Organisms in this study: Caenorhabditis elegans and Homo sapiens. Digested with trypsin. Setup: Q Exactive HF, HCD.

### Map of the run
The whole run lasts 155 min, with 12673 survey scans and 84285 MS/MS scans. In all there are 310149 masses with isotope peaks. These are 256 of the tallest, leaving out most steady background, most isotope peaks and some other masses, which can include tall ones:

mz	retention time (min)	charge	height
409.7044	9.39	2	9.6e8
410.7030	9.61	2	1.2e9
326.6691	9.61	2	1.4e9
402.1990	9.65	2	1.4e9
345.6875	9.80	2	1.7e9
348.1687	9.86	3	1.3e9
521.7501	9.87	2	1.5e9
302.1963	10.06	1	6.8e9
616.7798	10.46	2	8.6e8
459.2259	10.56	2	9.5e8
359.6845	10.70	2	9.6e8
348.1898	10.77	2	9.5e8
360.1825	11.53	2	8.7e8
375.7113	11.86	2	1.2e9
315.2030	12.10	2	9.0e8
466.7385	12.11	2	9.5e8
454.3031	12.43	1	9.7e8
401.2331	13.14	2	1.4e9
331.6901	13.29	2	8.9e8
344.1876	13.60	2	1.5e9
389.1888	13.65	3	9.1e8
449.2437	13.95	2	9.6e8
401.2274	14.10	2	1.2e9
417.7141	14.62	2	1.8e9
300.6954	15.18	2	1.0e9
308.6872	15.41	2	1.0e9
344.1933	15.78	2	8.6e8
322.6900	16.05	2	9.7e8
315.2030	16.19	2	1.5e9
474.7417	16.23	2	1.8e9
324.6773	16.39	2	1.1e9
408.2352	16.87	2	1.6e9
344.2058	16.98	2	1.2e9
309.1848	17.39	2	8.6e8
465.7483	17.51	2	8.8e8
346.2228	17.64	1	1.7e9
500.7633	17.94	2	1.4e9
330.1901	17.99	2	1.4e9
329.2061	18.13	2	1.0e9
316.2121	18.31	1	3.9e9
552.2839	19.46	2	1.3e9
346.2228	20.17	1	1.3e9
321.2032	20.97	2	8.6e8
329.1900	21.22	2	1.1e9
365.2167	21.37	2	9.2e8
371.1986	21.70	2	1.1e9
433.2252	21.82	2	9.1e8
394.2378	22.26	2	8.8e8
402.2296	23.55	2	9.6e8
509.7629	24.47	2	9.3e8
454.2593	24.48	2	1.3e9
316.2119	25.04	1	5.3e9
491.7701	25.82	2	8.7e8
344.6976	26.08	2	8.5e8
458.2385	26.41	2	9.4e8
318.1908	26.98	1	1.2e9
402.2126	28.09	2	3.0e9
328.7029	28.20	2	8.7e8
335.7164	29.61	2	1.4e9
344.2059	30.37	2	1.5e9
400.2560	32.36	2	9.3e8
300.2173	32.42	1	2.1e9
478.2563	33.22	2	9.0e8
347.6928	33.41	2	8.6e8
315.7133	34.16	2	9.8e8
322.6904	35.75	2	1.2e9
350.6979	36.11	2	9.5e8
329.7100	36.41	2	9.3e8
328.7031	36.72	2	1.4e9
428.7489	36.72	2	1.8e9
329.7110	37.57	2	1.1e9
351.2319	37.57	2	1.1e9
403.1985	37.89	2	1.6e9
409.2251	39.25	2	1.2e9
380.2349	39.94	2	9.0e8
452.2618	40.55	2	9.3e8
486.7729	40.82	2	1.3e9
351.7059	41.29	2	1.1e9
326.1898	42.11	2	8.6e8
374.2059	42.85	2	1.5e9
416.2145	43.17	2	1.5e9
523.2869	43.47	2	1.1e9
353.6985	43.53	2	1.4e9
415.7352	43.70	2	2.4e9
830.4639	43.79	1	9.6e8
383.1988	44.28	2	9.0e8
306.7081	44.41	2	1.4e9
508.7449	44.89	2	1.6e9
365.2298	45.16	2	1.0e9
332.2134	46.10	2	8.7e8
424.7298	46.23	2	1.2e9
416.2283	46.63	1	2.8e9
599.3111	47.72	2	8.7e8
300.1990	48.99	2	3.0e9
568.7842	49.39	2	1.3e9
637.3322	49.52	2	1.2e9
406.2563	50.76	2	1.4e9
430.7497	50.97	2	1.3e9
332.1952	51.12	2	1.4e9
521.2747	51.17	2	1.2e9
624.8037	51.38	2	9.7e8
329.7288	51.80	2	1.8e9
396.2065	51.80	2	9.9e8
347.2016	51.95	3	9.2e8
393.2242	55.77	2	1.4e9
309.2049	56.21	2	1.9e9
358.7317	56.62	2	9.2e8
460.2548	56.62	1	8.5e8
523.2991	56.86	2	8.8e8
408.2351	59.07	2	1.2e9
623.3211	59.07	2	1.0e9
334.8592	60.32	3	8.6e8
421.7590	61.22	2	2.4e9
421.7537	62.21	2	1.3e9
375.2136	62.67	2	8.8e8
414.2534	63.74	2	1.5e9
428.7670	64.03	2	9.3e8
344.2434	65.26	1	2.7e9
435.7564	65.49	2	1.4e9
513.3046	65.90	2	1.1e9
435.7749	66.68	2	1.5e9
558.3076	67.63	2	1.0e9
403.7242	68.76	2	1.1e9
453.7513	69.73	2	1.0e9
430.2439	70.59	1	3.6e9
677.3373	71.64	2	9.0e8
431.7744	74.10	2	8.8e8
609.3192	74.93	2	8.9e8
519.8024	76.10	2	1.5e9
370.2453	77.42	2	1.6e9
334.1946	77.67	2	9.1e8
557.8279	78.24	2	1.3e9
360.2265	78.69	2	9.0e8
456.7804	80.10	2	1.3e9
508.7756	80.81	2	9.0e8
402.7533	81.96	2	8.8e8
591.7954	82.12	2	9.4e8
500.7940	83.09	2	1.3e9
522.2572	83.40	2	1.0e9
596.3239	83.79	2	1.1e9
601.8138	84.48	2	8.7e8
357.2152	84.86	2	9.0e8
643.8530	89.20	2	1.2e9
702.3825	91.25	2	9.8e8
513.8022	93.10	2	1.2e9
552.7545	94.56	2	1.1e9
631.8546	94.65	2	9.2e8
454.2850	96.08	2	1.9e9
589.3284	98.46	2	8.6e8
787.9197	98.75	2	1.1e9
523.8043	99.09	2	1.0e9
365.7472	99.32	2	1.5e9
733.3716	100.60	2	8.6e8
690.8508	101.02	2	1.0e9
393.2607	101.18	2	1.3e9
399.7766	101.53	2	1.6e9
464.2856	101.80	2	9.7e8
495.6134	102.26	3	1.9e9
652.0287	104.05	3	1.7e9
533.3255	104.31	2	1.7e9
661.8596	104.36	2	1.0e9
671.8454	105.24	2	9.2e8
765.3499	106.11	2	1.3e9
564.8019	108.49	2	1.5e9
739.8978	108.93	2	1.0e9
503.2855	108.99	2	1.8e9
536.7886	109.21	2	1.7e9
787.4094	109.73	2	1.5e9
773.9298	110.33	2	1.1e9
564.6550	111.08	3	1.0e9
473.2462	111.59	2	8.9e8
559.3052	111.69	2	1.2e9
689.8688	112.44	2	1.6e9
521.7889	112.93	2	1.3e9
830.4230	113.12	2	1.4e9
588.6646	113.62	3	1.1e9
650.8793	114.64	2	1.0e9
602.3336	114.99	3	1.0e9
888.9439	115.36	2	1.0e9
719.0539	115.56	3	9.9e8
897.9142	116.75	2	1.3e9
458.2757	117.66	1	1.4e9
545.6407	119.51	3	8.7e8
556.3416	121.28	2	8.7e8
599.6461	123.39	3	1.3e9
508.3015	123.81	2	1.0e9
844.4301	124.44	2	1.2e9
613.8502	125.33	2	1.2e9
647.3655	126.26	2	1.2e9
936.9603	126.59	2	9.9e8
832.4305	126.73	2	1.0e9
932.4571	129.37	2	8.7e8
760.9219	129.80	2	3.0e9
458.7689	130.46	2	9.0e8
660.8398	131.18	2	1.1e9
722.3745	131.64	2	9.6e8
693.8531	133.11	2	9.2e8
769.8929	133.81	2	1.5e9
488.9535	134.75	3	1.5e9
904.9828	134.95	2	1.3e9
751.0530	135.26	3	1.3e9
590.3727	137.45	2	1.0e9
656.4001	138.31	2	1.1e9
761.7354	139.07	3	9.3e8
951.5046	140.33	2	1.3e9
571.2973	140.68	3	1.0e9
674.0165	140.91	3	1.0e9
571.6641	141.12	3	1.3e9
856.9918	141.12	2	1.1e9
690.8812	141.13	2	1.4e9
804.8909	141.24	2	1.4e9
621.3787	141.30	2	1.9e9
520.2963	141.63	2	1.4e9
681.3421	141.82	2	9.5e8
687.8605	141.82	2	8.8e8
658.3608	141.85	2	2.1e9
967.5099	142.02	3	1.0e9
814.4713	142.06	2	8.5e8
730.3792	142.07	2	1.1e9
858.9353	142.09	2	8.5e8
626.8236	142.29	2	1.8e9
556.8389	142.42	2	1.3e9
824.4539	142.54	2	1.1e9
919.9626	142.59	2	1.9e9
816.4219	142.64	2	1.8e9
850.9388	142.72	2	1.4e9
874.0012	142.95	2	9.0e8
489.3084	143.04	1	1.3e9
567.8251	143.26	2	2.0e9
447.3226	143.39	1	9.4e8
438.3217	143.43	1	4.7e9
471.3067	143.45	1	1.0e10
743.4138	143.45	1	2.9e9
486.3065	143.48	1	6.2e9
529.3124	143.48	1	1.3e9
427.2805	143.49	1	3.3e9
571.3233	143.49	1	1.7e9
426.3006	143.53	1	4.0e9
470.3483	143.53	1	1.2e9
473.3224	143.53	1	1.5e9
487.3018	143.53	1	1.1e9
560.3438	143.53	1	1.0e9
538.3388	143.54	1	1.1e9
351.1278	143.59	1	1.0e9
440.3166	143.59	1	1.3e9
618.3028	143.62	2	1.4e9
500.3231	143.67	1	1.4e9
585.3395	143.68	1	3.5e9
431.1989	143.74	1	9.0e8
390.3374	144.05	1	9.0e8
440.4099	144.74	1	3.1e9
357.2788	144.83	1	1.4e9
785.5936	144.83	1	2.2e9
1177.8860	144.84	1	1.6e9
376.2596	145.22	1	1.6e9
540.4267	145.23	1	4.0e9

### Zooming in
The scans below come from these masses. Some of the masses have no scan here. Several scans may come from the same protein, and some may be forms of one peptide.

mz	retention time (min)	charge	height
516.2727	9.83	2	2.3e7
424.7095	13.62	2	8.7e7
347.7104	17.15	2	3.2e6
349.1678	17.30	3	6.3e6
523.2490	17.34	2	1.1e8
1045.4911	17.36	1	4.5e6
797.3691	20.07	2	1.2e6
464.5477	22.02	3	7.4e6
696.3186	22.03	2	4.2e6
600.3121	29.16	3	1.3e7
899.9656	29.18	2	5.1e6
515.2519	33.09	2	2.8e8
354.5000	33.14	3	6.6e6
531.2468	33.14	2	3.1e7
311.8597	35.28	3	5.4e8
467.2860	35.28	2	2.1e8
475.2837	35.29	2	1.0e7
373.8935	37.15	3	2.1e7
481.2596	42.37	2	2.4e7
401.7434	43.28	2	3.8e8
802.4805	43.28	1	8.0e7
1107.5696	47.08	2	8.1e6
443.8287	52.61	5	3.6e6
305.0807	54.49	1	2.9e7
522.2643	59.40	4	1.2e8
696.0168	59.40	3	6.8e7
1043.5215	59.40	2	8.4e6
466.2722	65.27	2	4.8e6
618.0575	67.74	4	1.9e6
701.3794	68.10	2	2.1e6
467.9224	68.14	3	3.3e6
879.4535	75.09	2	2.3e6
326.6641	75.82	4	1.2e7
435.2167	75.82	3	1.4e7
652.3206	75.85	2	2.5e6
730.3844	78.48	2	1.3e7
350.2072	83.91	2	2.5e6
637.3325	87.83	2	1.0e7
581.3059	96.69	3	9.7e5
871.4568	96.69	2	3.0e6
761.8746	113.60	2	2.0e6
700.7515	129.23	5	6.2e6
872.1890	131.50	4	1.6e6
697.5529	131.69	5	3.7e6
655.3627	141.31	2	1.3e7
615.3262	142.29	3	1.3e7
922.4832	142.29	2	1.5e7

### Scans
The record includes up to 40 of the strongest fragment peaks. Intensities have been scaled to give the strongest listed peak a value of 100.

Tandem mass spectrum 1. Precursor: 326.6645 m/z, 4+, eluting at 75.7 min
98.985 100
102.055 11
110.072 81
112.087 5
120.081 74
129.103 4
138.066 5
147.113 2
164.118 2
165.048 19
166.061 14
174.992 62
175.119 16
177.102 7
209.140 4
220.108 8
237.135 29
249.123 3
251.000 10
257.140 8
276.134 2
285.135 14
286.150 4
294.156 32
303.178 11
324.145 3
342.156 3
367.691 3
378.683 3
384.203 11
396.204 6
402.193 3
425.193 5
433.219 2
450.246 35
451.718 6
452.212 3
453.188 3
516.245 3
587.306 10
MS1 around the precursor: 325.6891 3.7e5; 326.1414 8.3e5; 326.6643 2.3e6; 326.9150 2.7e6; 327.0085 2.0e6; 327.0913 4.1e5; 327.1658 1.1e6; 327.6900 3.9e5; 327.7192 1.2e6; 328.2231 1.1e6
Matches:
1) VHFEGFHFQR | almost certain
Identified fragments: 110.07: imm H, 120.08: imm F, 450.25: y3, 294.16: y4^2+, 237.14: b2, 175.12: y1, 285.14: HF internal, 384.20: b3, 102.06: imm E, 303.18: y2, 587.31: y4, 257.14: HF-CO internal, 396.20: y6^2+, 451.72: y7-H2O^2+, 112.09: imm R-NH3, 209.14: a2, 286.15: y2-NH3, 367.69: y5^2+, 452.21: y7-NH3^2+, 402.19: y9^3+, 342.16: GFH internal, 276.13: FQ internal, 433.22: y3-NH3

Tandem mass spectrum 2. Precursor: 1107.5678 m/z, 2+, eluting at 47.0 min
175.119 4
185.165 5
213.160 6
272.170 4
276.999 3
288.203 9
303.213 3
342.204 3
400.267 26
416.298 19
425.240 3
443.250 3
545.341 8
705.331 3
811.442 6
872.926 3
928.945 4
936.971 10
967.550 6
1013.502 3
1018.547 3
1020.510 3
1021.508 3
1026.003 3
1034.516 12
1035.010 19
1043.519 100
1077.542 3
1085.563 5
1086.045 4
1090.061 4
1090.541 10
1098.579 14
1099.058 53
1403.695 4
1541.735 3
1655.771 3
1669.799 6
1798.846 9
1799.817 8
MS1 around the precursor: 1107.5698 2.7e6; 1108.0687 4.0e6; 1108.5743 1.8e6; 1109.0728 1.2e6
Matches:
1) LVETVNNNFSERHEEIRK | almost certain
Identified fragments: 1099.06: p-NH3^2+, 416.30: y3, 1035.01: b17^2+ iso1, 1034.52: b17^2+, 936.97: y15^2+, 1798.85: b15, 545.34: y4, 967.55: y7, 213.16: b2, 811.44: y6, 1669.80: b14, 185.17: a2, 1403.70: b12, 303.21: y2, 1013.50: b9-H2O, 342.20: b3, 425.24: b4-H2O, 1541.74: y12-NH3, 443.25: b4, 1026.00: b17-NH3^2+

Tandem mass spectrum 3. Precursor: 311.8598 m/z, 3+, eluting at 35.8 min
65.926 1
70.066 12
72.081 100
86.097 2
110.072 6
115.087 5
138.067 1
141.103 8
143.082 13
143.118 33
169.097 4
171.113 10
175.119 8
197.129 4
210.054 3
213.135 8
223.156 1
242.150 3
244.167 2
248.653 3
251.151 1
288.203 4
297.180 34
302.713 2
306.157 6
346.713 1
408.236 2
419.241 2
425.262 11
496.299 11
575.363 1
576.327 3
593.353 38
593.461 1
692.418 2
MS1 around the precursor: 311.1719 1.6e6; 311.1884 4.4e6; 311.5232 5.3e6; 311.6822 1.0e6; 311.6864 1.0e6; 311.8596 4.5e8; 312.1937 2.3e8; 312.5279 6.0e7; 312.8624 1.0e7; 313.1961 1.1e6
Matches:
1) VAAVPAHIR | almost certain
Identified fragments: 72.08: imm V, 593.35: y5, 297.18: y5^2+, 143.12: a2, 143.08: AA internal, 70.07: imm P, 425.26: y3, 496.30: y4, 171.11: b2, 175.12: y1, 213.14: y3^2+, 141.10: PA-CO internal, 110.07: imm H, 306.16: PAH internal, 115.09: AA-CO internal, 169.10: PA internal, 197.13: VP internal, 288.20: y2, 248.65: y4^2+, 576.33: y5-NH3, 242.15: b3, 408.24: y3-NH3, 419.24: PAHI internal, 86.10: imm L/I, 692.42: y6, 251.15: HI internal, 223.16: HI-CO internal, 346.71: y6^2+

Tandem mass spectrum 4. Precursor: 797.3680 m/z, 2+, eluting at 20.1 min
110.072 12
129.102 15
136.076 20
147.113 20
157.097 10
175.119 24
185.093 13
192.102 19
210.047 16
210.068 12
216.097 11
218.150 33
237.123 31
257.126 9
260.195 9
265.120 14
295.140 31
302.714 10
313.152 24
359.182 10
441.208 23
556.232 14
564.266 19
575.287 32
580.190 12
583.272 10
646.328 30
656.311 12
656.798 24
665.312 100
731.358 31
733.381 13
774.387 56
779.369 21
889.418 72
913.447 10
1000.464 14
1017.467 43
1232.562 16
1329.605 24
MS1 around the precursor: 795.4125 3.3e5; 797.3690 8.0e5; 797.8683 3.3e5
Matches:
1) YTPSQQN(+0.98)GAAGSQQR | almost certain
Identified fragments: 665.31: y13^2+, 889.42: y9, 774.39: y8, 1017.47: y10, 575.29: y5, 295.14: PSQ-H2O internal, 237.12: a2, 646.33: y6, 656.80: y13-NH3^2+, 313.15: PSQ internal, 1329.61: y13, 175.12: y1, 441.21: PSQQ internal, 136.08: imm Y, 564.27: y11-H2O^2+, 1232.56: y12, 1000.46: y10-NH3, 265.12: b2, 185.09: PS internal, 656.31: y13-H2O^2+, 216.10: SQ internal, 157.10: PS-CO internal, 359.18: y7^2+, 257.13: QQ internal

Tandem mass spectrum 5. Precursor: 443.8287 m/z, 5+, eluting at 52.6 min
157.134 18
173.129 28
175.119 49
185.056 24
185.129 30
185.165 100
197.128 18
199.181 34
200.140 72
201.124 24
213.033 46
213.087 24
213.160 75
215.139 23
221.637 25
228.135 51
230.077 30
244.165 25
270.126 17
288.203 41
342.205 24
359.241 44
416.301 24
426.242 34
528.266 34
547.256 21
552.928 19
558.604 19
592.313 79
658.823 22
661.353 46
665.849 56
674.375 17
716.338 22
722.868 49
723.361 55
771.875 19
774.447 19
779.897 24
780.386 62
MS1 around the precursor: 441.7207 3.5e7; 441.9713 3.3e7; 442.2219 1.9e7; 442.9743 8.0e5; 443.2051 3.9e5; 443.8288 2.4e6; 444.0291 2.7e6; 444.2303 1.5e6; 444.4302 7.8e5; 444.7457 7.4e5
Matches:
1) LVETVNNN(+0.98)FSERHEEIRK | about even
2) LVETVNN(+0.98)NFSERHEEIRK | about even
3) LVETVN(+0.98)NNFSERHEEIRK | less likely
The peaks do not settle the modification site.
Identified fragments (top candidate): 185.17: a2, 592.31: y9^2+, 213.16: b2, 200.14: y3-NH3^2+, 780.39: y12^2+, 665.85: y10^2+, 723.36: y11^2+, 230.08: NN(+0.98) internal, 173.13: TV-CO internal, 416.30: y3, 201.12: TV internal, 342.21: b3, 558.60: y13^3+, 771.88: y12-NH3^2+, 674.38: y5

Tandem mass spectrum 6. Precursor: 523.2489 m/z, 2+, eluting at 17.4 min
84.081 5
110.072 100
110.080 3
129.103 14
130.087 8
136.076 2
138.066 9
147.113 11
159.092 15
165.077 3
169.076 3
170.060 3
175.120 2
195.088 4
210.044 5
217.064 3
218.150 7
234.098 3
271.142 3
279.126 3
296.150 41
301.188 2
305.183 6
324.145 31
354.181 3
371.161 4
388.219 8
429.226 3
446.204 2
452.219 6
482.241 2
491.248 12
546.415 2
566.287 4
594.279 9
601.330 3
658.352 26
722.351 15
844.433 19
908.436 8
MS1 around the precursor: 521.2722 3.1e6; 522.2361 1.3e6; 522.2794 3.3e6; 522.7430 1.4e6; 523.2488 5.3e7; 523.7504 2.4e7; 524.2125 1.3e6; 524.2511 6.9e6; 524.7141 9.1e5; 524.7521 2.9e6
Matches:
1) HWGGGVM(+15.99)SAK | almost certain
Identified fragments: 110.07: imm H, 296.15: a2, 324.15: b2, 658.35: y8-CH4SO, 844.43: y9-CH4SO, 722.35: y8, 159.09: imm W, 129.10: y1-H2O, 491.25: p-CH4SO^2+, 147.11: y1, 594.28: b6, 908.44: y9, 130.09: y1-NH3, 388.22: y4-CH4SO, 218.15: y2, 305.18: y3, 452.22: y4, 84.08: imm K-NH3, 371.16: b7^2+, 566.29: a6, 271.14: GGGV internal, 601.33: y7-CH4SO, 446.20: y9-NH3^2+

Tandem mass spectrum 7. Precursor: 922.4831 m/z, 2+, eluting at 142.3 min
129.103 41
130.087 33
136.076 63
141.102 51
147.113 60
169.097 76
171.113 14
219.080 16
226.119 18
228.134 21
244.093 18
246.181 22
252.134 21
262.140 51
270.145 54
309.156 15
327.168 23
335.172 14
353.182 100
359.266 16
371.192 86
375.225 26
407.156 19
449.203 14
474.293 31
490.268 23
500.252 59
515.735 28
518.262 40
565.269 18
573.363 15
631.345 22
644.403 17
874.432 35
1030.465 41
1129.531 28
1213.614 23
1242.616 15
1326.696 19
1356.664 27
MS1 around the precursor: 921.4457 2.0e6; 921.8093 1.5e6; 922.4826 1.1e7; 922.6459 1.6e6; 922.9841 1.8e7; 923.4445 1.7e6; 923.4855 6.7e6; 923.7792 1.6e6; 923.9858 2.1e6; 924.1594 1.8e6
Matches:
1) ELRDIC(+57.02)QDVLNLLDK | almost certain
Identified fragments: 147.11: y1, 262.14: y2, 1030.47: b8, 129.10: y1-H2O, 130.09: y1-NH3, 1129.53: b9, 515.74: b8^2+, 1356.66: b11, 375.23: y3, 565.27: b9^2+, 1242.62: b10

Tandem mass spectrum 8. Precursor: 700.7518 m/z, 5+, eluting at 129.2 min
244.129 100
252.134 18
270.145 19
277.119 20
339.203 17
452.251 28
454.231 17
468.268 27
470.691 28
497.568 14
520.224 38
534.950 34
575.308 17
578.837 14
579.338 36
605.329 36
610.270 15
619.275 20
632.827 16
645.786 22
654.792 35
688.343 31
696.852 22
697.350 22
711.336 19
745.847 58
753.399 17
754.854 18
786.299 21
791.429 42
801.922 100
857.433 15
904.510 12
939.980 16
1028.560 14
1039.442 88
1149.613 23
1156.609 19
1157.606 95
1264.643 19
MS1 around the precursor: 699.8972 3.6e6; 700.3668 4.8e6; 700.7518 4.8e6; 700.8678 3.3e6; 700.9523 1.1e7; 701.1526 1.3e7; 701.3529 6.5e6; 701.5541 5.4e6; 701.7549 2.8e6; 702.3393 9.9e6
Matches:
1) M(+15.99)HSYHNPGVPTALSIFEPLQDGSTISVHGHVR | almost certain
Identified fragments: 801.92: y15^2+, 1039.44: b9, 745.85: b14-H2O^2+, 791.43: y7, 520.22: b9^2+, 605.33: y5, 654.79: b12^2+, 534.95: y15^3+, 688.34: y13-NH3^2+, 470.69: b8^2+, 452.25: PGVPT internal, 468.27: y4, 1149.61: y11, 645.79: b12-H2O^2+, 697.35: p-NH3^5+, 696.85: y13^2+, 786.30: b6, 277.12: FE internal, 619.28: b11^2+, 270.15: PTA internal, 1264.64: y12, 711.34: b13^2+, 754.85: b14^2+, 252.13: PTA-H2O internal, 575.31: y11^2+, 753.40: y14^2+, 454.23: PLQD internal, 339.20: PLQ internal, 632.83: y12^2+, 939.98: y17^2+, 610.27: b11-H2O^2+, 857.43: y16-H2O^2+, 904.51: y8

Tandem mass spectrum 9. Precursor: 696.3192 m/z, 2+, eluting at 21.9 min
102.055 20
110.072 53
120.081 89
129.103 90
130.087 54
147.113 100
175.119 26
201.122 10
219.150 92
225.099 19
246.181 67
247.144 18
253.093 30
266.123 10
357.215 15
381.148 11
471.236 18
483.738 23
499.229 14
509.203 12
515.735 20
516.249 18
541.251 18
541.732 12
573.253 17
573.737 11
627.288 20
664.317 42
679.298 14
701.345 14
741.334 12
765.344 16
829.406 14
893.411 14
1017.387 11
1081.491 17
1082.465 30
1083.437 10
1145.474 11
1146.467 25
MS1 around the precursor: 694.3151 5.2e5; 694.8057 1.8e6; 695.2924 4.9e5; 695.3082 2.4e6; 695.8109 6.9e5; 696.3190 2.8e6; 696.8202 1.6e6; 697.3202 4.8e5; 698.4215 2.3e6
Matches:
1) FVDHQNM(+15.99)EEVK | almost certain
Identified fragments: 147.11: y1, 219.15: a2, 129.10: y1-H2O, 120.08: imm F, 246.18: y2, 130.09: y1-NH3, 110.07: imm H, 664.32: p-CH4SO^2+, 253.09: DH internal, 1146.47: b9, 483.74: y8-CH4SO^2+, 102.06: imm E, 627.29: b5, 515.74: y8^2+, 225.10: DH-CO internal, 471.24: a4, 247.14: b2, 541.25: y9-CH4SO^2+, 1081.49: y9-CH4SO, 573.25: y9^2+, 765.34: y6, 357.22: y3-H2O, 893.41: y7, 829.41: y7-CH4SO, 499.23: b4, 701.35: y6-CH4SO, 741.33: b6, 509.20: b8^2+, 1145.47: y9, 573.74: b9^2+, 266.12: HQ internal

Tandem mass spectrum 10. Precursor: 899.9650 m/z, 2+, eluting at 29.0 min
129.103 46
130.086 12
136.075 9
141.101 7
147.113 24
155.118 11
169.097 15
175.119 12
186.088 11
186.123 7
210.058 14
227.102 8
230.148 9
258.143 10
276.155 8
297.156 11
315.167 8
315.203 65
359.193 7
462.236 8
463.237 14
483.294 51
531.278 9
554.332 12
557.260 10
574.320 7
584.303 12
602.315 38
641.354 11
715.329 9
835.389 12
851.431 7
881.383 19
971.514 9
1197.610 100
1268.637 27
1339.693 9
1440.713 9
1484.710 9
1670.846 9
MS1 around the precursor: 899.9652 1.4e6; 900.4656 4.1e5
Matches:
1) KTETAAPETTQSAPAPAK | almost certain
Identified fragments: 1197.61: y12, 315.20: y3, 483.29: y5, 129.10: y1-H2O, 602.32: b6, 1268.64: y13, 147.11: y1, 169.10: AP internal, 584.30: b6-H2O, 130.09: y1-NH3, 554.33: y6, 641.35: y7, 557.26: PETTQ internal, 230.15: b2, 971.51: y10, 1440.71: y15, 531.28: b5, 1339.69: y14, 1484.71: b15, 1670.85: y17, 227.10: PE internal, 359.19: b3, 574.32: a6, 141.10: AP-CO internal

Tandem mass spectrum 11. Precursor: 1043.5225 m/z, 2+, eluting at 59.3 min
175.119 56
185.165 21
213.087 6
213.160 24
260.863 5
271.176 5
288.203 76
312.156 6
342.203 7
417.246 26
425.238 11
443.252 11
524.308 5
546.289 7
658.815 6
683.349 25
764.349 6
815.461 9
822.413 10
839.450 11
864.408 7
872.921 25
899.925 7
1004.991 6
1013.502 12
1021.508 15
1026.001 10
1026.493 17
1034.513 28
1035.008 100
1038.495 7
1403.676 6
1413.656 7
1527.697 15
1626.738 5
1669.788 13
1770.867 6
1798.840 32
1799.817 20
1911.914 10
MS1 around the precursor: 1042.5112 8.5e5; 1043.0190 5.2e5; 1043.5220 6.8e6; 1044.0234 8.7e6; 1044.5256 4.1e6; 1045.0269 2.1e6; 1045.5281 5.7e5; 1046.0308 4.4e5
Against scan 2, this peptide measures about 128.09 Da lighter. Shared peaks include that scan's b2, b3, b4, b12, b14 and b15. Shifted by that mass: that scan's y2 to 175.12 (y1 here), y3 to 288.20 (y2 here), y4 to 417.25 (y3 here), y6 to 683.35 (y5 here), y7 to 839.45 (y6 here).
Matches:
1) LVETVNNNFSERHEEIR | almost certain
Identified fragments: 1035.01: p-NH3^2+, 288.20: y2, 175.12: y1, 1798.84: b15, 1034.51: p-H2O^2+, 417.25: y3, 683.35: y5, 872.92: y14^2+, 213.16: b2, 185.17: a2, 1527.70: y12-NH3, 1669.79: b14, 1013.50: b9-H2O, 425.24: b4-H2O, 443.25: b4, 839.45: y6, 1911.91: b16, 864.41: y14-NH3^2+, 1413.66: y11-NH3, 342.20: b3, 546.29: y4, 1038.50: y8-NH3, 899.93: b15^2+, 1403.68: b12, 764.35: y12-NH3^2+, 658.82: y10^2+, 524.31: b5-H2O, 271.18: y2-NH3

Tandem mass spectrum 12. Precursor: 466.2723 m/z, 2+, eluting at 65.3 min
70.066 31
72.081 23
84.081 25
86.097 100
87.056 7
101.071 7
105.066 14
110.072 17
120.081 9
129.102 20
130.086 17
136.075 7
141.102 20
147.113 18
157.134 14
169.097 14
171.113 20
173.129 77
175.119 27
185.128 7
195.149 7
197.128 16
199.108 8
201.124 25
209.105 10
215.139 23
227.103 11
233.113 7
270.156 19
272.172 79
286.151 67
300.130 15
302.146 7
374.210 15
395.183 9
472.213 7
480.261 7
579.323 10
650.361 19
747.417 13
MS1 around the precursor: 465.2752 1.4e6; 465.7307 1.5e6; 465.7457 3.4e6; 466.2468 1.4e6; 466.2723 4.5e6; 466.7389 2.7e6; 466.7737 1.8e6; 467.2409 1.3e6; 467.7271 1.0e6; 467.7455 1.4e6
Matches:
1) LAPAQYIR | almost certain
Identified fragments: 86.10: imm L/I, 70.07: imm P, 175.12: y1, 650.36: y5, 374.21: y6^2+, 157.13: a2, 747.42: y6, 579.32: y4, 185.13: b2, 101.07: imm Q, 136.08: imm Y

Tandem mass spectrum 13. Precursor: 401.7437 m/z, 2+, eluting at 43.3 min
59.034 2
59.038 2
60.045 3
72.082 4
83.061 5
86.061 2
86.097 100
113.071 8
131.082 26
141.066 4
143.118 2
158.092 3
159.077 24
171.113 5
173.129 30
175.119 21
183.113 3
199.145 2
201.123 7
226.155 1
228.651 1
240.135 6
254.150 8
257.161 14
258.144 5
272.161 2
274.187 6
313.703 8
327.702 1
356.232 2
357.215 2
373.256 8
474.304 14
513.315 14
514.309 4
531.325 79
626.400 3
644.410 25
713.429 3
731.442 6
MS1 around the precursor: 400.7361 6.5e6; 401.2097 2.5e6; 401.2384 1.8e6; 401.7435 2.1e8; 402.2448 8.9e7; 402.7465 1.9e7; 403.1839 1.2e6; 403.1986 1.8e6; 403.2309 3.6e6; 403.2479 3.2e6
Matches:
1) ASLGTVVR | almost certain
Identified fragments: 86.10: imm L/I, 531.33: y5, 173.13: SL-CO internal, 131.08: a2, 644.41: y6, 159.08: b2, 175.12: y1, 257.16: y2-NH3, 474.30: y4, 513.32: y5-H2O, 373.26: y3, 254.15: b3-H2O, 313.70: y6-H2O^2+, 201.12: SL internal, 240.14: SLG-H2O internal, 731.44: y7, 274.19: y2, 258.14: SLG internal, 171.11: LG internal, 72.08: imm V, 141.07: b2-H2O, 60.05: imm S, 183.11: SL-H2O internal, 626.40: y6-H2O, 158.09: y1-NH3, 713.43: y7-H2O, 357.22: y7-H2O^2+, 272.16: b3, 356.23: y3-NH3, 199.15: VV internal, 143.12: LG-CO internal, 228.65: y4-H2O^2+

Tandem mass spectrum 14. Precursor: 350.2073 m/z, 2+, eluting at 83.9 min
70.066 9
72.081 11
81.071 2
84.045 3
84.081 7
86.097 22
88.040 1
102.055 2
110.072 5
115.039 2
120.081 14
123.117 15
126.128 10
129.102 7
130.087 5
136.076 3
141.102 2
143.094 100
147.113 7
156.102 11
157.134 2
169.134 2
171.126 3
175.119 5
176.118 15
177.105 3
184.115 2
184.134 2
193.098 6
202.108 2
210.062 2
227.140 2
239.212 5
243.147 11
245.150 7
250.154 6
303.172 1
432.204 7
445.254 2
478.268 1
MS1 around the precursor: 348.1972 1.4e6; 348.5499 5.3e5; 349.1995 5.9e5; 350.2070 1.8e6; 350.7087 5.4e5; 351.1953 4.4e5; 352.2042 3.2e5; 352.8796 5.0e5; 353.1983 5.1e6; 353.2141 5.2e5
Matches: no reliable match

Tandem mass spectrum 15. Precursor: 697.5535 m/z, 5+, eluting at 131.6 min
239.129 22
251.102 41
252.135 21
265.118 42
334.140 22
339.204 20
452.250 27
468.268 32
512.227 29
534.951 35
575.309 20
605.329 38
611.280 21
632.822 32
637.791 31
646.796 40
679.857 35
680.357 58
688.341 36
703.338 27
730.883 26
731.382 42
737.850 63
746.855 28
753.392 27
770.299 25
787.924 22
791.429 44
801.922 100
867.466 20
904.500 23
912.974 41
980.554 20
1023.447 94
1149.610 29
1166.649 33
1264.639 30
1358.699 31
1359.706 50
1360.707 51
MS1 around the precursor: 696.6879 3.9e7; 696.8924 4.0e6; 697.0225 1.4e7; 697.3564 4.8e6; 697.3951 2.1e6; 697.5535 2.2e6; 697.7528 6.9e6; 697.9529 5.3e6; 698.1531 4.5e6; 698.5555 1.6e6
Compared with scan 8, the neutral mass is about 15.99 Da lighter. The peaks in common include that scan's y7, y11, y11^2+, y12, y12^2+, y14^2+, y15^2+ and y15^3+. Moved by the same mass, divided by the ion's charge: that scan's b6 to 770.30, b9 to 1023.45, b9^2+ to 512.23, b11^2+ to 611.28, b12^2+ to 646.80.
Matches:
1) MHSYHNPGVPTALSIFEPLQDGSTISVHGHVR | highly likely
Identified fragments: 801.92: y15^2+, 1023.45: b9, 737.85: b14-H2O^2+, 791.43: y7, 731.38: y20^3+, 251.10: b4-H2O^2+, 646.80: b12^2+, 605.33: y5, 688.34: y13-NH3^2+, 534.95: y15^3+, 632.82: y12^2+, 468.27: y4, 637.79: b12-H2O^2+, 1264.64: y12, 512.23: b9^2+, 1149.61: y11, 746.86: b14^2+, 452.25: PGVPT internal, 703.34: b13^2+, 753.39: y14^2+, 770.30: b6, 611.28: b11^2+, 339.20: PLQ internal, 575.31: y11^2+

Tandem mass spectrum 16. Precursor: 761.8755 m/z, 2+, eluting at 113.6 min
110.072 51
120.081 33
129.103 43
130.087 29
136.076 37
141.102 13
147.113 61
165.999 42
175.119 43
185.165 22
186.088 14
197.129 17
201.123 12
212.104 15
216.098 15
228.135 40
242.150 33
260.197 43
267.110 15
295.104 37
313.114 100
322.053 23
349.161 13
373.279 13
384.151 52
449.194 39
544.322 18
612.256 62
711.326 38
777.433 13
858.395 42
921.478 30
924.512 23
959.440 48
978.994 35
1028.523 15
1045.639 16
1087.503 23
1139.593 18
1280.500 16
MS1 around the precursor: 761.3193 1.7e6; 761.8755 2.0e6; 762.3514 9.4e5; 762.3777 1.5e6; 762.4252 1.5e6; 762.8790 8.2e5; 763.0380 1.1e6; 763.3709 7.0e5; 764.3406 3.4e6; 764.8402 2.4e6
Matches:
1) (-17.03)-QSNASQFDTSTILK | almost certain
Identified fragments: 313.11: b3, 147.11: y1, 384.15: b4, 129.10: y1-H2O, 260.20: y2, 295.10: b3-H2O, 120.08: imm F, 130.09: y1-NH3, 1139.59: y10, 373.28: y3, 777.43: y7

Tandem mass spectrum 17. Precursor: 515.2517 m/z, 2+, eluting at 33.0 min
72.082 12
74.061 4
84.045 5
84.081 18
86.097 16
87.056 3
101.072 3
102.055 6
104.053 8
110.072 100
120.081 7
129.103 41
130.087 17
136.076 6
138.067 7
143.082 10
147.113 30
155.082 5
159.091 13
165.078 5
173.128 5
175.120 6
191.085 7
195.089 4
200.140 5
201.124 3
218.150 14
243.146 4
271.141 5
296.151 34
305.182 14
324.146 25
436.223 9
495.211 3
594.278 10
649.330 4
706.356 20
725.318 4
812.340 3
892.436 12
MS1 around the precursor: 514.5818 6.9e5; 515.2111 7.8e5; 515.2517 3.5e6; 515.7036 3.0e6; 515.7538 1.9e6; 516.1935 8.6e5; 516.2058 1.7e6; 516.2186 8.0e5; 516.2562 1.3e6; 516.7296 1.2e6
Compared with scan 6, this peptide measures about 15.99 Da lighter. Recurring here: scan 6's b2, b6, y1, y2 and y3. Moved by the same mass: that scan's y4 to 436.22, y8 to 706.36, y9 to 892.44.
Matches:
1) HWGGGVMSAK | almost certain
Identified fragments: 110.07: imm H, 129.10: y1-H2O, 296.15: a2, 147.11: y1, 324.15: b2, 706.36: y8, 84.08: imm K-NH3, 130.09: y1-NH3, 218.15: y2, 305.18: y3, 159.09: imm W, 892.44: y9, 72.08: imm V, 594.28: b6, 436.22: y4, 104.05: imm M, 271.14: GGGV internal, 200.14: y2-H2O, 725.32: b7, 649.33: y7, 201.12: y2-NH3, 495.21: b5

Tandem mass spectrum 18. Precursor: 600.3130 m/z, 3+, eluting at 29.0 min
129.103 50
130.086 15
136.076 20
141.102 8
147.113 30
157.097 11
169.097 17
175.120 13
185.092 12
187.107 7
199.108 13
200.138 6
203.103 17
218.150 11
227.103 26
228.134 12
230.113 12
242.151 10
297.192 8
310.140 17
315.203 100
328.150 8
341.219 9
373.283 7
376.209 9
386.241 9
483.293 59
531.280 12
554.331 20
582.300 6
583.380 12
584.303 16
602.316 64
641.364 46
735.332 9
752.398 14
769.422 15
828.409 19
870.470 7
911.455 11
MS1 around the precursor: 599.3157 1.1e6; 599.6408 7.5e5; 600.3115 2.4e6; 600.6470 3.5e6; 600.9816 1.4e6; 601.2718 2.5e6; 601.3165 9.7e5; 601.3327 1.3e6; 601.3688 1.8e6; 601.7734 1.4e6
Same neutral mass as scan 10, at another charge and at about the same time. Shared peaks include scan 10's b5, b6, y1, y3, y5, y6 and y7.
Matches:
1) KTETAAPETTQSAPAPAK | almost certain
Identified fragments: 315.20: y3, 602.32: b6, 483.29: y5, 129.10: y1-H2O, 641.36: y7, 147.11: y1, 227.10: PE internal, 554.33: y6, 828.41: b8, 203.10: TT internal, 310.14: PET-H2O internal, 169.10: AP internal, 584.30: b6-H2O, 769.42: y8, 130.09: y1-NH3, 752.40: y8-NH3, 199.11: PE-CO internal, 185.09: TT-H2O internal, 531.28: b5, 230.11: TQ internal, 911.46: b9-H2O, 218.15: y2, 242.15: y5^2+, 386.24: y4, 376.21: y8-H2O^2+, 141.10: AP-CO internal, 328.15: PET internal, 297.19: y3-H2O, 870.47: y9, 200.14: y2-H2O

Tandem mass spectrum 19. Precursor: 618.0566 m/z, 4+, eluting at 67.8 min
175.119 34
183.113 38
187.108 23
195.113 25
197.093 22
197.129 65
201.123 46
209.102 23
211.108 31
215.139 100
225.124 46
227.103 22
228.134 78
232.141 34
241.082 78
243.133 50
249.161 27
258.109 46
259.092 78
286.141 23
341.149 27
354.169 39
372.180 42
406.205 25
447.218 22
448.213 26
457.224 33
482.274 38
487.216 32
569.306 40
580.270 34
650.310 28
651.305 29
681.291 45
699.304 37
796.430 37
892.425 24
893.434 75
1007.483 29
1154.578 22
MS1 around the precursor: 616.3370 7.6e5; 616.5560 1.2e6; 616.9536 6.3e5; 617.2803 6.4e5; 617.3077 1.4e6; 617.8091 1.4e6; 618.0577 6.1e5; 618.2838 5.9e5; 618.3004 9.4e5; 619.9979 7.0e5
Matches:
1) HATSQSSITSSVGADSGVNLSPTHK picked at isotope +1 | highly likely
Identified fragments: 228.13: y6^3+, 681.29: b7-H2O, 569.31: y5, 482.27: y4, 796.43: y7, 699.30: b7, 457.22: b9^2+, 341.15: b7-H2O^2+, 448.21: b9-H2O^2+, 209.10: b2, 286.14: SPT internal, 1154.58: y11

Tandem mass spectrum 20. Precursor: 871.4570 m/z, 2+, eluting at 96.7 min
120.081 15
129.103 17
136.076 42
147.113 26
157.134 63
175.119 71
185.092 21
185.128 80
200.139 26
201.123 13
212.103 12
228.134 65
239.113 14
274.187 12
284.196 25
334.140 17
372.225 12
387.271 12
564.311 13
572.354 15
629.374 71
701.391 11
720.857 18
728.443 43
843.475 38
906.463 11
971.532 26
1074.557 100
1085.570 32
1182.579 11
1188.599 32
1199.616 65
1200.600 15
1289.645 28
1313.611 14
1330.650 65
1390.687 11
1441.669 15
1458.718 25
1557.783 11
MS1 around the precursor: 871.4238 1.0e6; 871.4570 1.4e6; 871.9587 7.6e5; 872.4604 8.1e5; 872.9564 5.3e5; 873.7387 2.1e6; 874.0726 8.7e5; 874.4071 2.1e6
Matches:
1) AIVQMNNQDVGGQLVR | almost certain
Identified fragments: 185.13: b2, 175.12: y1, 629.37: y6, 228.13: VQ internal, 1199.62: y11, 1330.65: y12, 157.13: a2, 728.44: y7, 843.48: y8, 1085.57: y10, 200.14: VQ-CO internal, 971.53: y9, 284.20: b3, 1458.72: y13, 720.86: y13-H2O^2+, 572.35: y5, 274.19: y2, 387.27: y3, 1182.58: y11-NH3, 1557.78: y14

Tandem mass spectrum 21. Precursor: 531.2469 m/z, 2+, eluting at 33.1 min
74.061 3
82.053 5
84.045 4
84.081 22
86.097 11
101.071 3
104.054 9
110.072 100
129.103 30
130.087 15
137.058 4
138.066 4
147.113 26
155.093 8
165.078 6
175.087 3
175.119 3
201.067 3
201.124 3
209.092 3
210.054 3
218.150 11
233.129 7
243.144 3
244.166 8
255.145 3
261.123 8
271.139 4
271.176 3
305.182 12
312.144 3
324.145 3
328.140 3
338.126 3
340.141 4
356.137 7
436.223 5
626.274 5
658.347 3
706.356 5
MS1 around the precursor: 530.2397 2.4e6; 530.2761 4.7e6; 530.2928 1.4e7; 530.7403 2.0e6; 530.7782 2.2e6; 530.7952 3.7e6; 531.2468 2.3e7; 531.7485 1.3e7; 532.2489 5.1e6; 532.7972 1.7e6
Against scan 17, this peptide measures about 31.99 Da heavier. Shared peaks include that scan's y1, y2, y3, y4 and y8. Shifted by that mass: scan 17's b2 to 356.14, b6 to 626.27.
Matches:
1) HW(+31.99)GGGVMSAK | highly likely
Identified fragments: 110.07: imm H, 129.10: y1-H2O, 147.11: y1, 84.08: imm K-NH3, 130.09: y1-NH3, 305.18: y3, 218.15: y2, 104.05: imm M, 356.14: b2, 706.36: y8, 436.22: y4, 626.27: b6, 271.14: GGGV internal, 201.12: y2-NH3, 338.13: b2-H2O, 328.14: a2

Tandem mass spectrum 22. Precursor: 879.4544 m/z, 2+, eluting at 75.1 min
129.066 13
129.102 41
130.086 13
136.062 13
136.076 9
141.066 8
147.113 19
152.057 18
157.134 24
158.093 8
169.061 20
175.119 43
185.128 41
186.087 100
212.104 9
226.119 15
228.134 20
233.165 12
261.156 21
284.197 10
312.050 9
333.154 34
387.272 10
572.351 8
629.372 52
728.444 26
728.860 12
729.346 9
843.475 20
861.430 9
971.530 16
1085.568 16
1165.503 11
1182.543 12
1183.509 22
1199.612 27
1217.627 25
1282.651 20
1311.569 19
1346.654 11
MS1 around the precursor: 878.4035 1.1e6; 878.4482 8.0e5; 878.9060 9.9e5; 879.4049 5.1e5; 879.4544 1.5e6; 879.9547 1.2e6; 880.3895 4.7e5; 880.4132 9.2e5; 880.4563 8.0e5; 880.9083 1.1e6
Against scan 20, this peptide measures about 15.99 Da heavier. The peaks in common include scan 20's y3, y5, y6, y7, y8, y9, y10 and y11. Moved by the same mass: that scan's y12 to 1346.65.
Matches:
1) AIVQM(+15.99)NNQDVGGQLVR | almost certain
Identified fragments: 186.09: GQ internal, 629.37: y6, 175.12: y1, 185.13: b2, 1199.61: y11, 728.44: y7, 157.13: a2, 843.48: y8, 228.13: VQ internal, 1282.65: y12-CH4SO, 971.53: y9, 1085.57: y10, 728.86: y13-H2O^2+, 1346.65: y12, 284.20: b3, 387.27: y3, 729.35: y13-NH3^2+, 158.09: y1-NH3, 572.35: y5

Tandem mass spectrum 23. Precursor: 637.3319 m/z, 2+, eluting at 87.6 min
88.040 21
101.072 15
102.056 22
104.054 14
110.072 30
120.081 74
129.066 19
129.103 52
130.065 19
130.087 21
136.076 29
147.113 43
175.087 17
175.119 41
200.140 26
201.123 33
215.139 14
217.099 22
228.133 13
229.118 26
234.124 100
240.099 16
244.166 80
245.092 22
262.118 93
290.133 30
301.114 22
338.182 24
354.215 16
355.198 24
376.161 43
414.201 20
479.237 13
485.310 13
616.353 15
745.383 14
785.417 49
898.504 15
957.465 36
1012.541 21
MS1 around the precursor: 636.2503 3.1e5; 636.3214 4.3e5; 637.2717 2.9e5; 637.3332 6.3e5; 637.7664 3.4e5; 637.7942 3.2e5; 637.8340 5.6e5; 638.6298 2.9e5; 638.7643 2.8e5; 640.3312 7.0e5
Matches:
1) NFNIGQDIQPK | almost certain
Identified fragments: 234.12: a2, 262.12: b2, 244.17: y2, 120.08: imm F, 129.10: y1-H2O, 785.42: y7, 147.11: y1, 376.16: b3, 201.12: DI-CO internal, 200.14: NI-CO internal, 229.12: DI internal, 355.20: y3-NH3, 301.11: GQD internal, 245.09: b2-NH3, 130.09: y1-NH3, 88.04: imm D, 1012.54: y9, 414.20: IGQD internal, 354.22: y3-H2O, 101.07: imm Q, 898.50: y8, 485.31: y4, 228.13: NI internal

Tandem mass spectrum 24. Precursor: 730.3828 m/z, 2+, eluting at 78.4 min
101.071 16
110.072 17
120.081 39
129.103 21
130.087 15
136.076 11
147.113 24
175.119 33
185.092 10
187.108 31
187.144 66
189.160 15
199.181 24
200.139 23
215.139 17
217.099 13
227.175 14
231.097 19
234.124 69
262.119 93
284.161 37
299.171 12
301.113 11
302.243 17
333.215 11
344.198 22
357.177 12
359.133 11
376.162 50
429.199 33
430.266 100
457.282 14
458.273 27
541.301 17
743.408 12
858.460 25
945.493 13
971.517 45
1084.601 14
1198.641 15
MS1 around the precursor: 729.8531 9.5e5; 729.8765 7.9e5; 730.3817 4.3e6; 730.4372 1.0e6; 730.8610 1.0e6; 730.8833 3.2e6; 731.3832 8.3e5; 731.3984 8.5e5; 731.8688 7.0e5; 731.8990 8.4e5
Compared with scan 23, the neutral mass is about 186.10 Da heavier. Recurring here: scan 23's b2, b3 and y1. Moved by the same mass: scan 23's y2 to 430.27 (y3 here), y7 to 971.52 (y8 here), y8 to 1084.60 (y9 here), y9 to 1198.64 (y10 here).
Matches:
1) NFNIGQDIQPK(+58.01)K | more likely than not
Identified fragments: 430.27: y3, 262.12: b2, 234.12: a2, 376.16: b3, 971.52: y8, 120.08: imm F, 284.16: PK(+58.01) internal, 147.11: y1, 129.10: y1-H2O, 541.30: y4-NH3, 101.07: imm Q, 130.09: y1-NH3, 1198.64: y10, 1084.60: y9, 357.18: QDI internal, 299.17: IGQ internal, 359.13: b3-NH3, 301.11: GQD internal, 333.22: y2

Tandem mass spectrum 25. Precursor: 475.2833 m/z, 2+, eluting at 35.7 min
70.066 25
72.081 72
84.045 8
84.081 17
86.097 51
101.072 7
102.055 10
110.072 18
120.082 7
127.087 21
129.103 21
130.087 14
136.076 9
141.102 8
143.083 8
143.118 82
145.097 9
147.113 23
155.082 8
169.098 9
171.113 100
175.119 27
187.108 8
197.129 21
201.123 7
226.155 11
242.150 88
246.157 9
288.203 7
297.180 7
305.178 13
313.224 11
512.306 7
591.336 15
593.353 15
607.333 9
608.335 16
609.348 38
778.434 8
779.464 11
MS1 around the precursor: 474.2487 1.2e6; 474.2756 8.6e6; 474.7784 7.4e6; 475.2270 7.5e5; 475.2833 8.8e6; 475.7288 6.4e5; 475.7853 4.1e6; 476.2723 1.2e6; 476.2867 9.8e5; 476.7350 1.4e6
Matches:
1) VAAVP(+15.99)AHIR | less likely
2) VAAVPAH(+15.99)IR | less likely
The peaks do not settle the modification site.
Identified fragments (top candidate): 171.11: b2, 242.15: b3, 143.12: a2, 72.08: imm V, 86.10: imm L/I, 609.35: y5, 175.12: y1, 70.07: imm P, 110.07: imm H, 305.18: y5^2+, 143.08: AA internal, 288.20: y2

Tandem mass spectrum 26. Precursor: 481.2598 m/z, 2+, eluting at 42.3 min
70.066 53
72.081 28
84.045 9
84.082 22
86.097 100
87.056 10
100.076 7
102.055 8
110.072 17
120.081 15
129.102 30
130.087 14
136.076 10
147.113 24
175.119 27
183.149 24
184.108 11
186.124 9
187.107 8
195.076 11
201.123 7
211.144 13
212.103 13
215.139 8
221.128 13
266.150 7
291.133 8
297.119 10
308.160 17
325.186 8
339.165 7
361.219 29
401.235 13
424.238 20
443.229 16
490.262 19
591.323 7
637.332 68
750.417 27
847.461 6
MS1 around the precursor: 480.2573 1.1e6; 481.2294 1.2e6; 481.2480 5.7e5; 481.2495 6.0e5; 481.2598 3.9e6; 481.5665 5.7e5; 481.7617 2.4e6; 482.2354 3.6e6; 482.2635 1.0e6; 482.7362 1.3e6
Matches:
1) NPLFEK(+58.01)R | more likely than not
Identified fragments: 86.10: imm L/I, 637.33: y4, 70.07: imm P, 361.22: y2, 175.12: y1, 750.42: y5, 183.15: PL-CO internal, 424.24: y6^2+, 490.26: y3, 308.16: b3-NH3, 120.08: imm F, 211.14: PL internal, 212.10: b2, 184.11: a2, 195.08: b2-NH3, 87.06: a1, 84.05: imm E-H2O, 325.19: b3, 102.06: imm E, 847.46: y6

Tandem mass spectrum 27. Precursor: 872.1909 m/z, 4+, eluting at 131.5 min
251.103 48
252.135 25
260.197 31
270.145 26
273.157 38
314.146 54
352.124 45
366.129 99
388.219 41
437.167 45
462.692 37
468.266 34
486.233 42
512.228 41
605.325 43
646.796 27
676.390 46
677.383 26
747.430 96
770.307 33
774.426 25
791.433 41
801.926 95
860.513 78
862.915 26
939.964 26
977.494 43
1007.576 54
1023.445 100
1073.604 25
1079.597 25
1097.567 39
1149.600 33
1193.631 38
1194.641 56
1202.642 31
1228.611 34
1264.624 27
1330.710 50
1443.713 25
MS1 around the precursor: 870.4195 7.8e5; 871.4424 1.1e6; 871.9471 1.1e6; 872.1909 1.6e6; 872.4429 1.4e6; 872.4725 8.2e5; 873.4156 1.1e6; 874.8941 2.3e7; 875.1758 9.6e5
Matches:
1) MHSYHNPGVPTALSIFEPLQDGSTISVHGHVR picked at isotope +2 | highly likely
Identified fragments: 1023.45: b9, 801.93: y15^2+, 251.10: b4-H2O^2+, 605.33: y5, 791.43: y7, 512.23: b9^2+, 462.69: b8^2+, 468.27: y4, 1149.60: y11, 770.31: b6, 646.80: b12^2+, 1264.62: y12, 939.96: y17^2+, 270.15: PTA internal, 252.14: PTA-H2O internal

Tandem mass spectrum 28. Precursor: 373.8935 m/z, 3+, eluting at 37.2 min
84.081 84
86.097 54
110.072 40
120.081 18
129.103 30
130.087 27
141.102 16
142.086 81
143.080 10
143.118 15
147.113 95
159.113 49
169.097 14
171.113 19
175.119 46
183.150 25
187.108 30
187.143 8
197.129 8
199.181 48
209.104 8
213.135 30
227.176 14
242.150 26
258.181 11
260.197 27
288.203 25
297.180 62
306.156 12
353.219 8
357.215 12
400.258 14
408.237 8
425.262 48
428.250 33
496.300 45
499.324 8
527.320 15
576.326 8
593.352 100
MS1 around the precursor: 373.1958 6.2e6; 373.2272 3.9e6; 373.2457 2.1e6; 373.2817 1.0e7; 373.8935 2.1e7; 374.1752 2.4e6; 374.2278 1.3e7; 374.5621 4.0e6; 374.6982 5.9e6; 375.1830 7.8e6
Compared with scan 3, the neutral mass is about 186.10 Da heavier. Recurring here: scan 3's y1, y2, y3, y3^2+, y4, y5 and y5^2+. Shifted by that mass: scan 3's b2 to 357.22 (b3 here), b3 to 428.25 (b4 here).
Matches:
1) K(+58.01)VAAVPAHIR | more likely than not
Identified fragments: 593.35: y5, 297.18: y5^2+, 86.10: imm L/I, 159.11: a1, 425.26: y3, 175.12: y1, 496.30: y4, 110.07: imm H, 428.25: b4, 213.14: y3^2+, 242.15: VAA internal, 288.20: y2, 171.11: VA internal, 141.10: PA-CO internal, 143.12: VA-CO internal, 527.32: b5, 169.10: PA internal, 400.26: a4, 357.22: b3, 306.16: PAH internal, 258.18: a2, 143.08: AA internal, 408.24: y3-NH3, 576.33: y5-NH3, 197.13: VP internal, 209.10: AH internal, 499.32: a5

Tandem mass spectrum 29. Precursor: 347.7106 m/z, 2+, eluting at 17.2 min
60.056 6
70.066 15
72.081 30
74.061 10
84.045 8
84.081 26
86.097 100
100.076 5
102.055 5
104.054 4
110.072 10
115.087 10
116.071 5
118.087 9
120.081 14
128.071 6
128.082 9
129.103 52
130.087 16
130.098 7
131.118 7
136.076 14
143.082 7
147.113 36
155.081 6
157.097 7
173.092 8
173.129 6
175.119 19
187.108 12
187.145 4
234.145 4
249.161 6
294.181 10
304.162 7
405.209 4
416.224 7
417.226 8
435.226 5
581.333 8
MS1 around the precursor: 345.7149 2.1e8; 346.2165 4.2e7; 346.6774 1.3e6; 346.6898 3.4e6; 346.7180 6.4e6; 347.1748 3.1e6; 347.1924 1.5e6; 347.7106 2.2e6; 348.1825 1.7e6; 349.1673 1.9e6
Matches: no reliable match

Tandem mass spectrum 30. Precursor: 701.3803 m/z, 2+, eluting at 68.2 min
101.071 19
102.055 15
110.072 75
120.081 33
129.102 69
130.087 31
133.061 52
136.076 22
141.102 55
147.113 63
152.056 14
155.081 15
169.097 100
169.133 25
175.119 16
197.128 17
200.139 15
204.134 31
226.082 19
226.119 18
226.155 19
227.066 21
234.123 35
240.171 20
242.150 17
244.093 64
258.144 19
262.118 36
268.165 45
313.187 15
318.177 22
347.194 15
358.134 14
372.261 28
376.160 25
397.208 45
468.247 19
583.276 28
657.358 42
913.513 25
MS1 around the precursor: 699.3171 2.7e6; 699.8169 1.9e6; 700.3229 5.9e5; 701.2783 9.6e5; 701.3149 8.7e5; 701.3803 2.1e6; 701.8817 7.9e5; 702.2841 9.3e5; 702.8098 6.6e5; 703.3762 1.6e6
Relative to scan 23, this peptide measures about 128.10 Da heavier. The peaks in common include that scan's b2, b3 and y1. Moved by the same mass: that scan's y2 to 372.26 (y3 here), y7 to 913.51 (y8 here).
Matches:
1) NFNIGQDIQPKK | highly likely
Identified fragments: 129.10: y1-H2O, 147.11: y1, 262.12: b2, 234.12: a2, 120.08: imm F, 130.09: y1-NH3, 372.26: y3, 913.51: y8, 376.16: b3, 101.07: imm Q

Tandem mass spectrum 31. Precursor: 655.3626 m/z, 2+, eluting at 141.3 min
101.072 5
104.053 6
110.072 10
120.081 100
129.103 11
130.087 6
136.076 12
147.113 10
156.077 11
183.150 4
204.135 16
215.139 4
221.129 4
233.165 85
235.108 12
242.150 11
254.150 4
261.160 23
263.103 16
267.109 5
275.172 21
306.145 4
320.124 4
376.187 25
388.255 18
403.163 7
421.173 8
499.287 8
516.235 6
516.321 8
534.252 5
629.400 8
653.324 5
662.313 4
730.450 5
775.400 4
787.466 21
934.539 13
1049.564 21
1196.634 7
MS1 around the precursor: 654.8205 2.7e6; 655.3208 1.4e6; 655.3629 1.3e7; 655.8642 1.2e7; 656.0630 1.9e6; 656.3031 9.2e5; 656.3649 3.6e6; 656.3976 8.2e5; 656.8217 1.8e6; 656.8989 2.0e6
Matches:
1) IFDFGTLQLAGK | almost certain
Identified fragments: 120.08: imm F, 233.17: a2, 376.19: b3, 261.16: b2, 275.17: y3, 1049.56: y10, 787.47: y8, 388.26: y4, 263.10: FD internal, 204.14: y2, 934.54: y9, 235.11: FD-CO internal, 242.15: LQ internal, 129.10: y1-H2O, 147.11: y1, 629.40: y6, 499.29: y5-NH3, 421.17: DFGT internal, 1196.63: y11, 130.09: y1-NH3, 730.45: y7, 101.07: imm Q, 215.14: TL internal, 320.12: DFG internal, 306.15: FGT internal

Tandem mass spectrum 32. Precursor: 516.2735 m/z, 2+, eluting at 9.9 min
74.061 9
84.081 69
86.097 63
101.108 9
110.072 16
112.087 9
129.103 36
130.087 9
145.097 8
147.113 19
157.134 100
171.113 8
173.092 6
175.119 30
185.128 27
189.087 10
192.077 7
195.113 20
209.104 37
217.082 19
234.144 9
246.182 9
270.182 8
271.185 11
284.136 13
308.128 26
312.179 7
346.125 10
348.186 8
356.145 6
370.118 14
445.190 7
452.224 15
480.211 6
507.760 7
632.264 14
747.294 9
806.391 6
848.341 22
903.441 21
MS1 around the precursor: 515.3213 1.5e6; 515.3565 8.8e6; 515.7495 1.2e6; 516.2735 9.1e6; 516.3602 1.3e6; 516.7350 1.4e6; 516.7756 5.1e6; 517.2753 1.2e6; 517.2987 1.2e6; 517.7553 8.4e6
Matches:
1) KPEESLNSK | almost certain
Identified fragments: 84.08: imm K-NH3, 86.10: imm L/I, 129.10: y1-H2O, 903.44: y8, 147.11: y1, 452.22: y8^2+, 346.13: EES internal, 234.14: y2, 130.09: y1-NH3, 101.11: a1, 348.19: y3, 507.76: p-NH3^2+, 806.39: y7, 356.15: PEE internal

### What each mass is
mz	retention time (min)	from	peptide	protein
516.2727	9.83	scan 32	KPEESLNSK	dhs-9
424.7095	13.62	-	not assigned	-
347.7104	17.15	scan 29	not assigned	-
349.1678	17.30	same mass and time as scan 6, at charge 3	HWGGGVM(+15.99)SAK	rpl-7A
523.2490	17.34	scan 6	HWGGGVM(+15.99)SAK	rpl-7A
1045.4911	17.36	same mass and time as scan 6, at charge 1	HWGGGVM(+15.99)SAK	rpl-7A
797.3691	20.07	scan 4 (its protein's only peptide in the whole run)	YTPSQQN(+0.98)GAAGSQQR	T27F2.1 (rests on one peptide)
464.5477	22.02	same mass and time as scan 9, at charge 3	FVDHQNM(+15.99)EEVK	dhs-9
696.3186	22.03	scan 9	FVDHQNM(+15.99)EEVK	dhs-9
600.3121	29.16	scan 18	KTETAAPETTQSAPAPAK	CUE domain-containing protein (Q9N4I3)
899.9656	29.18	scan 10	KTETAAPETTQSAPAPAK	CUE domain-containing protein (Q9N4I3)
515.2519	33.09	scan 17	HWGGGVMSAK	rpl-7A
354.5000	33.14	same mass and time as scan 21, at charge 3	HW(+31.99)GGGVMSAK	rpl-7A
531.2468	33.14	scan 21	HW(+31.99)GGGVMSAK	rpl-7A
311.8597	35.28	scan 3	VAAVPAHIR	rpl-7A
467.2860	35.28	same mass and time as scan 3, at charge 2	VAAVPAHIR	rpl-7A
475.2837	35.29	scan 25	VAAVP(+15.99)AHIR (only a guess)	rpl-7A, if the peptide is right
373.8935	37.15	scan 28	K(+58.01)VAAVPAHIR (uncertain)	rpl-7A, if the peptide is right
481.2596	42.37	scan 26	NPLFEK(+58.01)R (uncertain)	rpl-7A (or a close relative), if the peptide is right
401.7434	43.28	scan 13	ASLGTVVR	rpl-7A
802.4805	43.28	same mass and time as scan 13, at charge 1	ASLGTVVR	rpl-7A
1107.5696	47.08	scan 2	LVETVNNNFSERHEEIRK	rpl-7A
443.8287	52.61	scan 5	LVETVNNN(+0.98)FSERHEEIRK (site uncertain)	rpl-7A
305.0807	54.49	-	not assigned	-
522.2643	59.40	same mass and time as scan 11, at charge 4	LVETVNNNFSERHEEIR	rpl-7A
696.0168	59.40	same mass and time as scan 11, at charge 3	LVETVNNNFSERHEEIR	rpl-7A
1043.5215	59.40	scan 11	LVETVNNNFSERHEEIR	rpl-7A
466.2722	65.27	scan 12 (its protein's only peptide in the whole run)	LAPAQYIR	T27F2.1 (or a close relative) (rests on one peptide)
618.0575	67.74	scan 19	HATSQSSITSSVGADSGVNLSPTHK picked at isotope +1	CUE domain-containing protein (Q9N4I3)
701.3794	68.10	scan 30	NFNIGQDIQPKK	rpl-7A
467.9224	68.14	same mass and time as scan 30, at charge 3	NFNIGQDIQPKK	rpl-7A
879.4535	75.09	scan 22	AIVQM(+15.99)NNQDVGGQLVR	tiar-1
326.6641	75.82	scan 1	VHFEGFHFQR	lec-10
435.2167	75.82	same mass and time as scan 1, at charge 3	VHFEGFHFQR	lec-10
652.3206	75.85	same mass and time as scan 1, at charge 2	VHFEGFHFQR	lec-10
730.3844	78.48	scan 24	NFNIGQDIQPK(+58.01)K (uncertain)	rpl-7A, if the peptide is right
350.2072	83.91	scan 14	not assigned	-
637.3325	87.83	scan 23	NFNIGQDIQPK	rpl-7A
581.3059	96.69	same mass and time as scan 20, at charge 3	AIVQMNNQDVGGQLVR	tiar-1
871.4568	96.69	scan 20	AIVQMNNQDVGGQLVR	tiar-1
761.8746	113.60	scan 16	(-17.03)-QSNASQFDTSTILK	CUE domain-containing protein (Q9N4I3)
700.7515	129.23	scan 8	M(+15.99)HSYHNPGVPTALSIFEPLQDGSTISVHGHVR	lec-10
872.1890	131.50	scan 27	MHSYHNPGVPTALSIFEPLQDGSTISVHGHVR picked at isotope +2	lec-10
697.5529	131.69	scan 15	MHSYHNPGVPTALSIFEPLQDGSTISVHGHVR	lec-10
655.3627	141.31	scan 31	IFDFGTLQLAGK	ttr-8
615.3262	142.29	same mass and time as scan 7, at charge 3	ELRDIC(+57.02)QDVLNLLDK	ftt-2
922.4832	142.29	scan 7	ELRDIC(+57.02)QDVLNLLDK	ftt-2

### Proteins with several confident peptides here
- Scans 1, 8, 15 and 27: 2 peptides of Galectin (lec-10, G5EBV4). These scans cover residues 1-32 and 135-144 of its 192 residues.
- Scans 2, 3, 5, 6, 11, 13, 17, 21, 23 and 30: 7 peptides of Large ribosomal subunit protein eL8 (rpl-7A, Q966C6). These scans cover residues 11-19, 39-50, 189-196 and 219-246 of its 265 residues. Scans 24, 25, 26 and 28 may belong here too.
- Scans 4 and 12: 2 peptides of Uncharacterized protein T27F2.1 (T27F2.1, Q22836). These scans cover residues 176-198 of its 535 residues. 1 of the peptides could also come from a close relative.
- Scans 9 and 32: 2 peptides of Dehydrogenase/reductase SDR family member 1 (dhs-9, Q9N538). These scans cover residues 38-46 and 70-80 of its 319 residues.
- Scans 10, 16, 18 and 19: 3 peptides of CUE domain-containing protein (CELE_Y71F9AL.9, Q9N4I3). These scans cover residues 80-97, 152-165 and 202-226 of its 314 residues.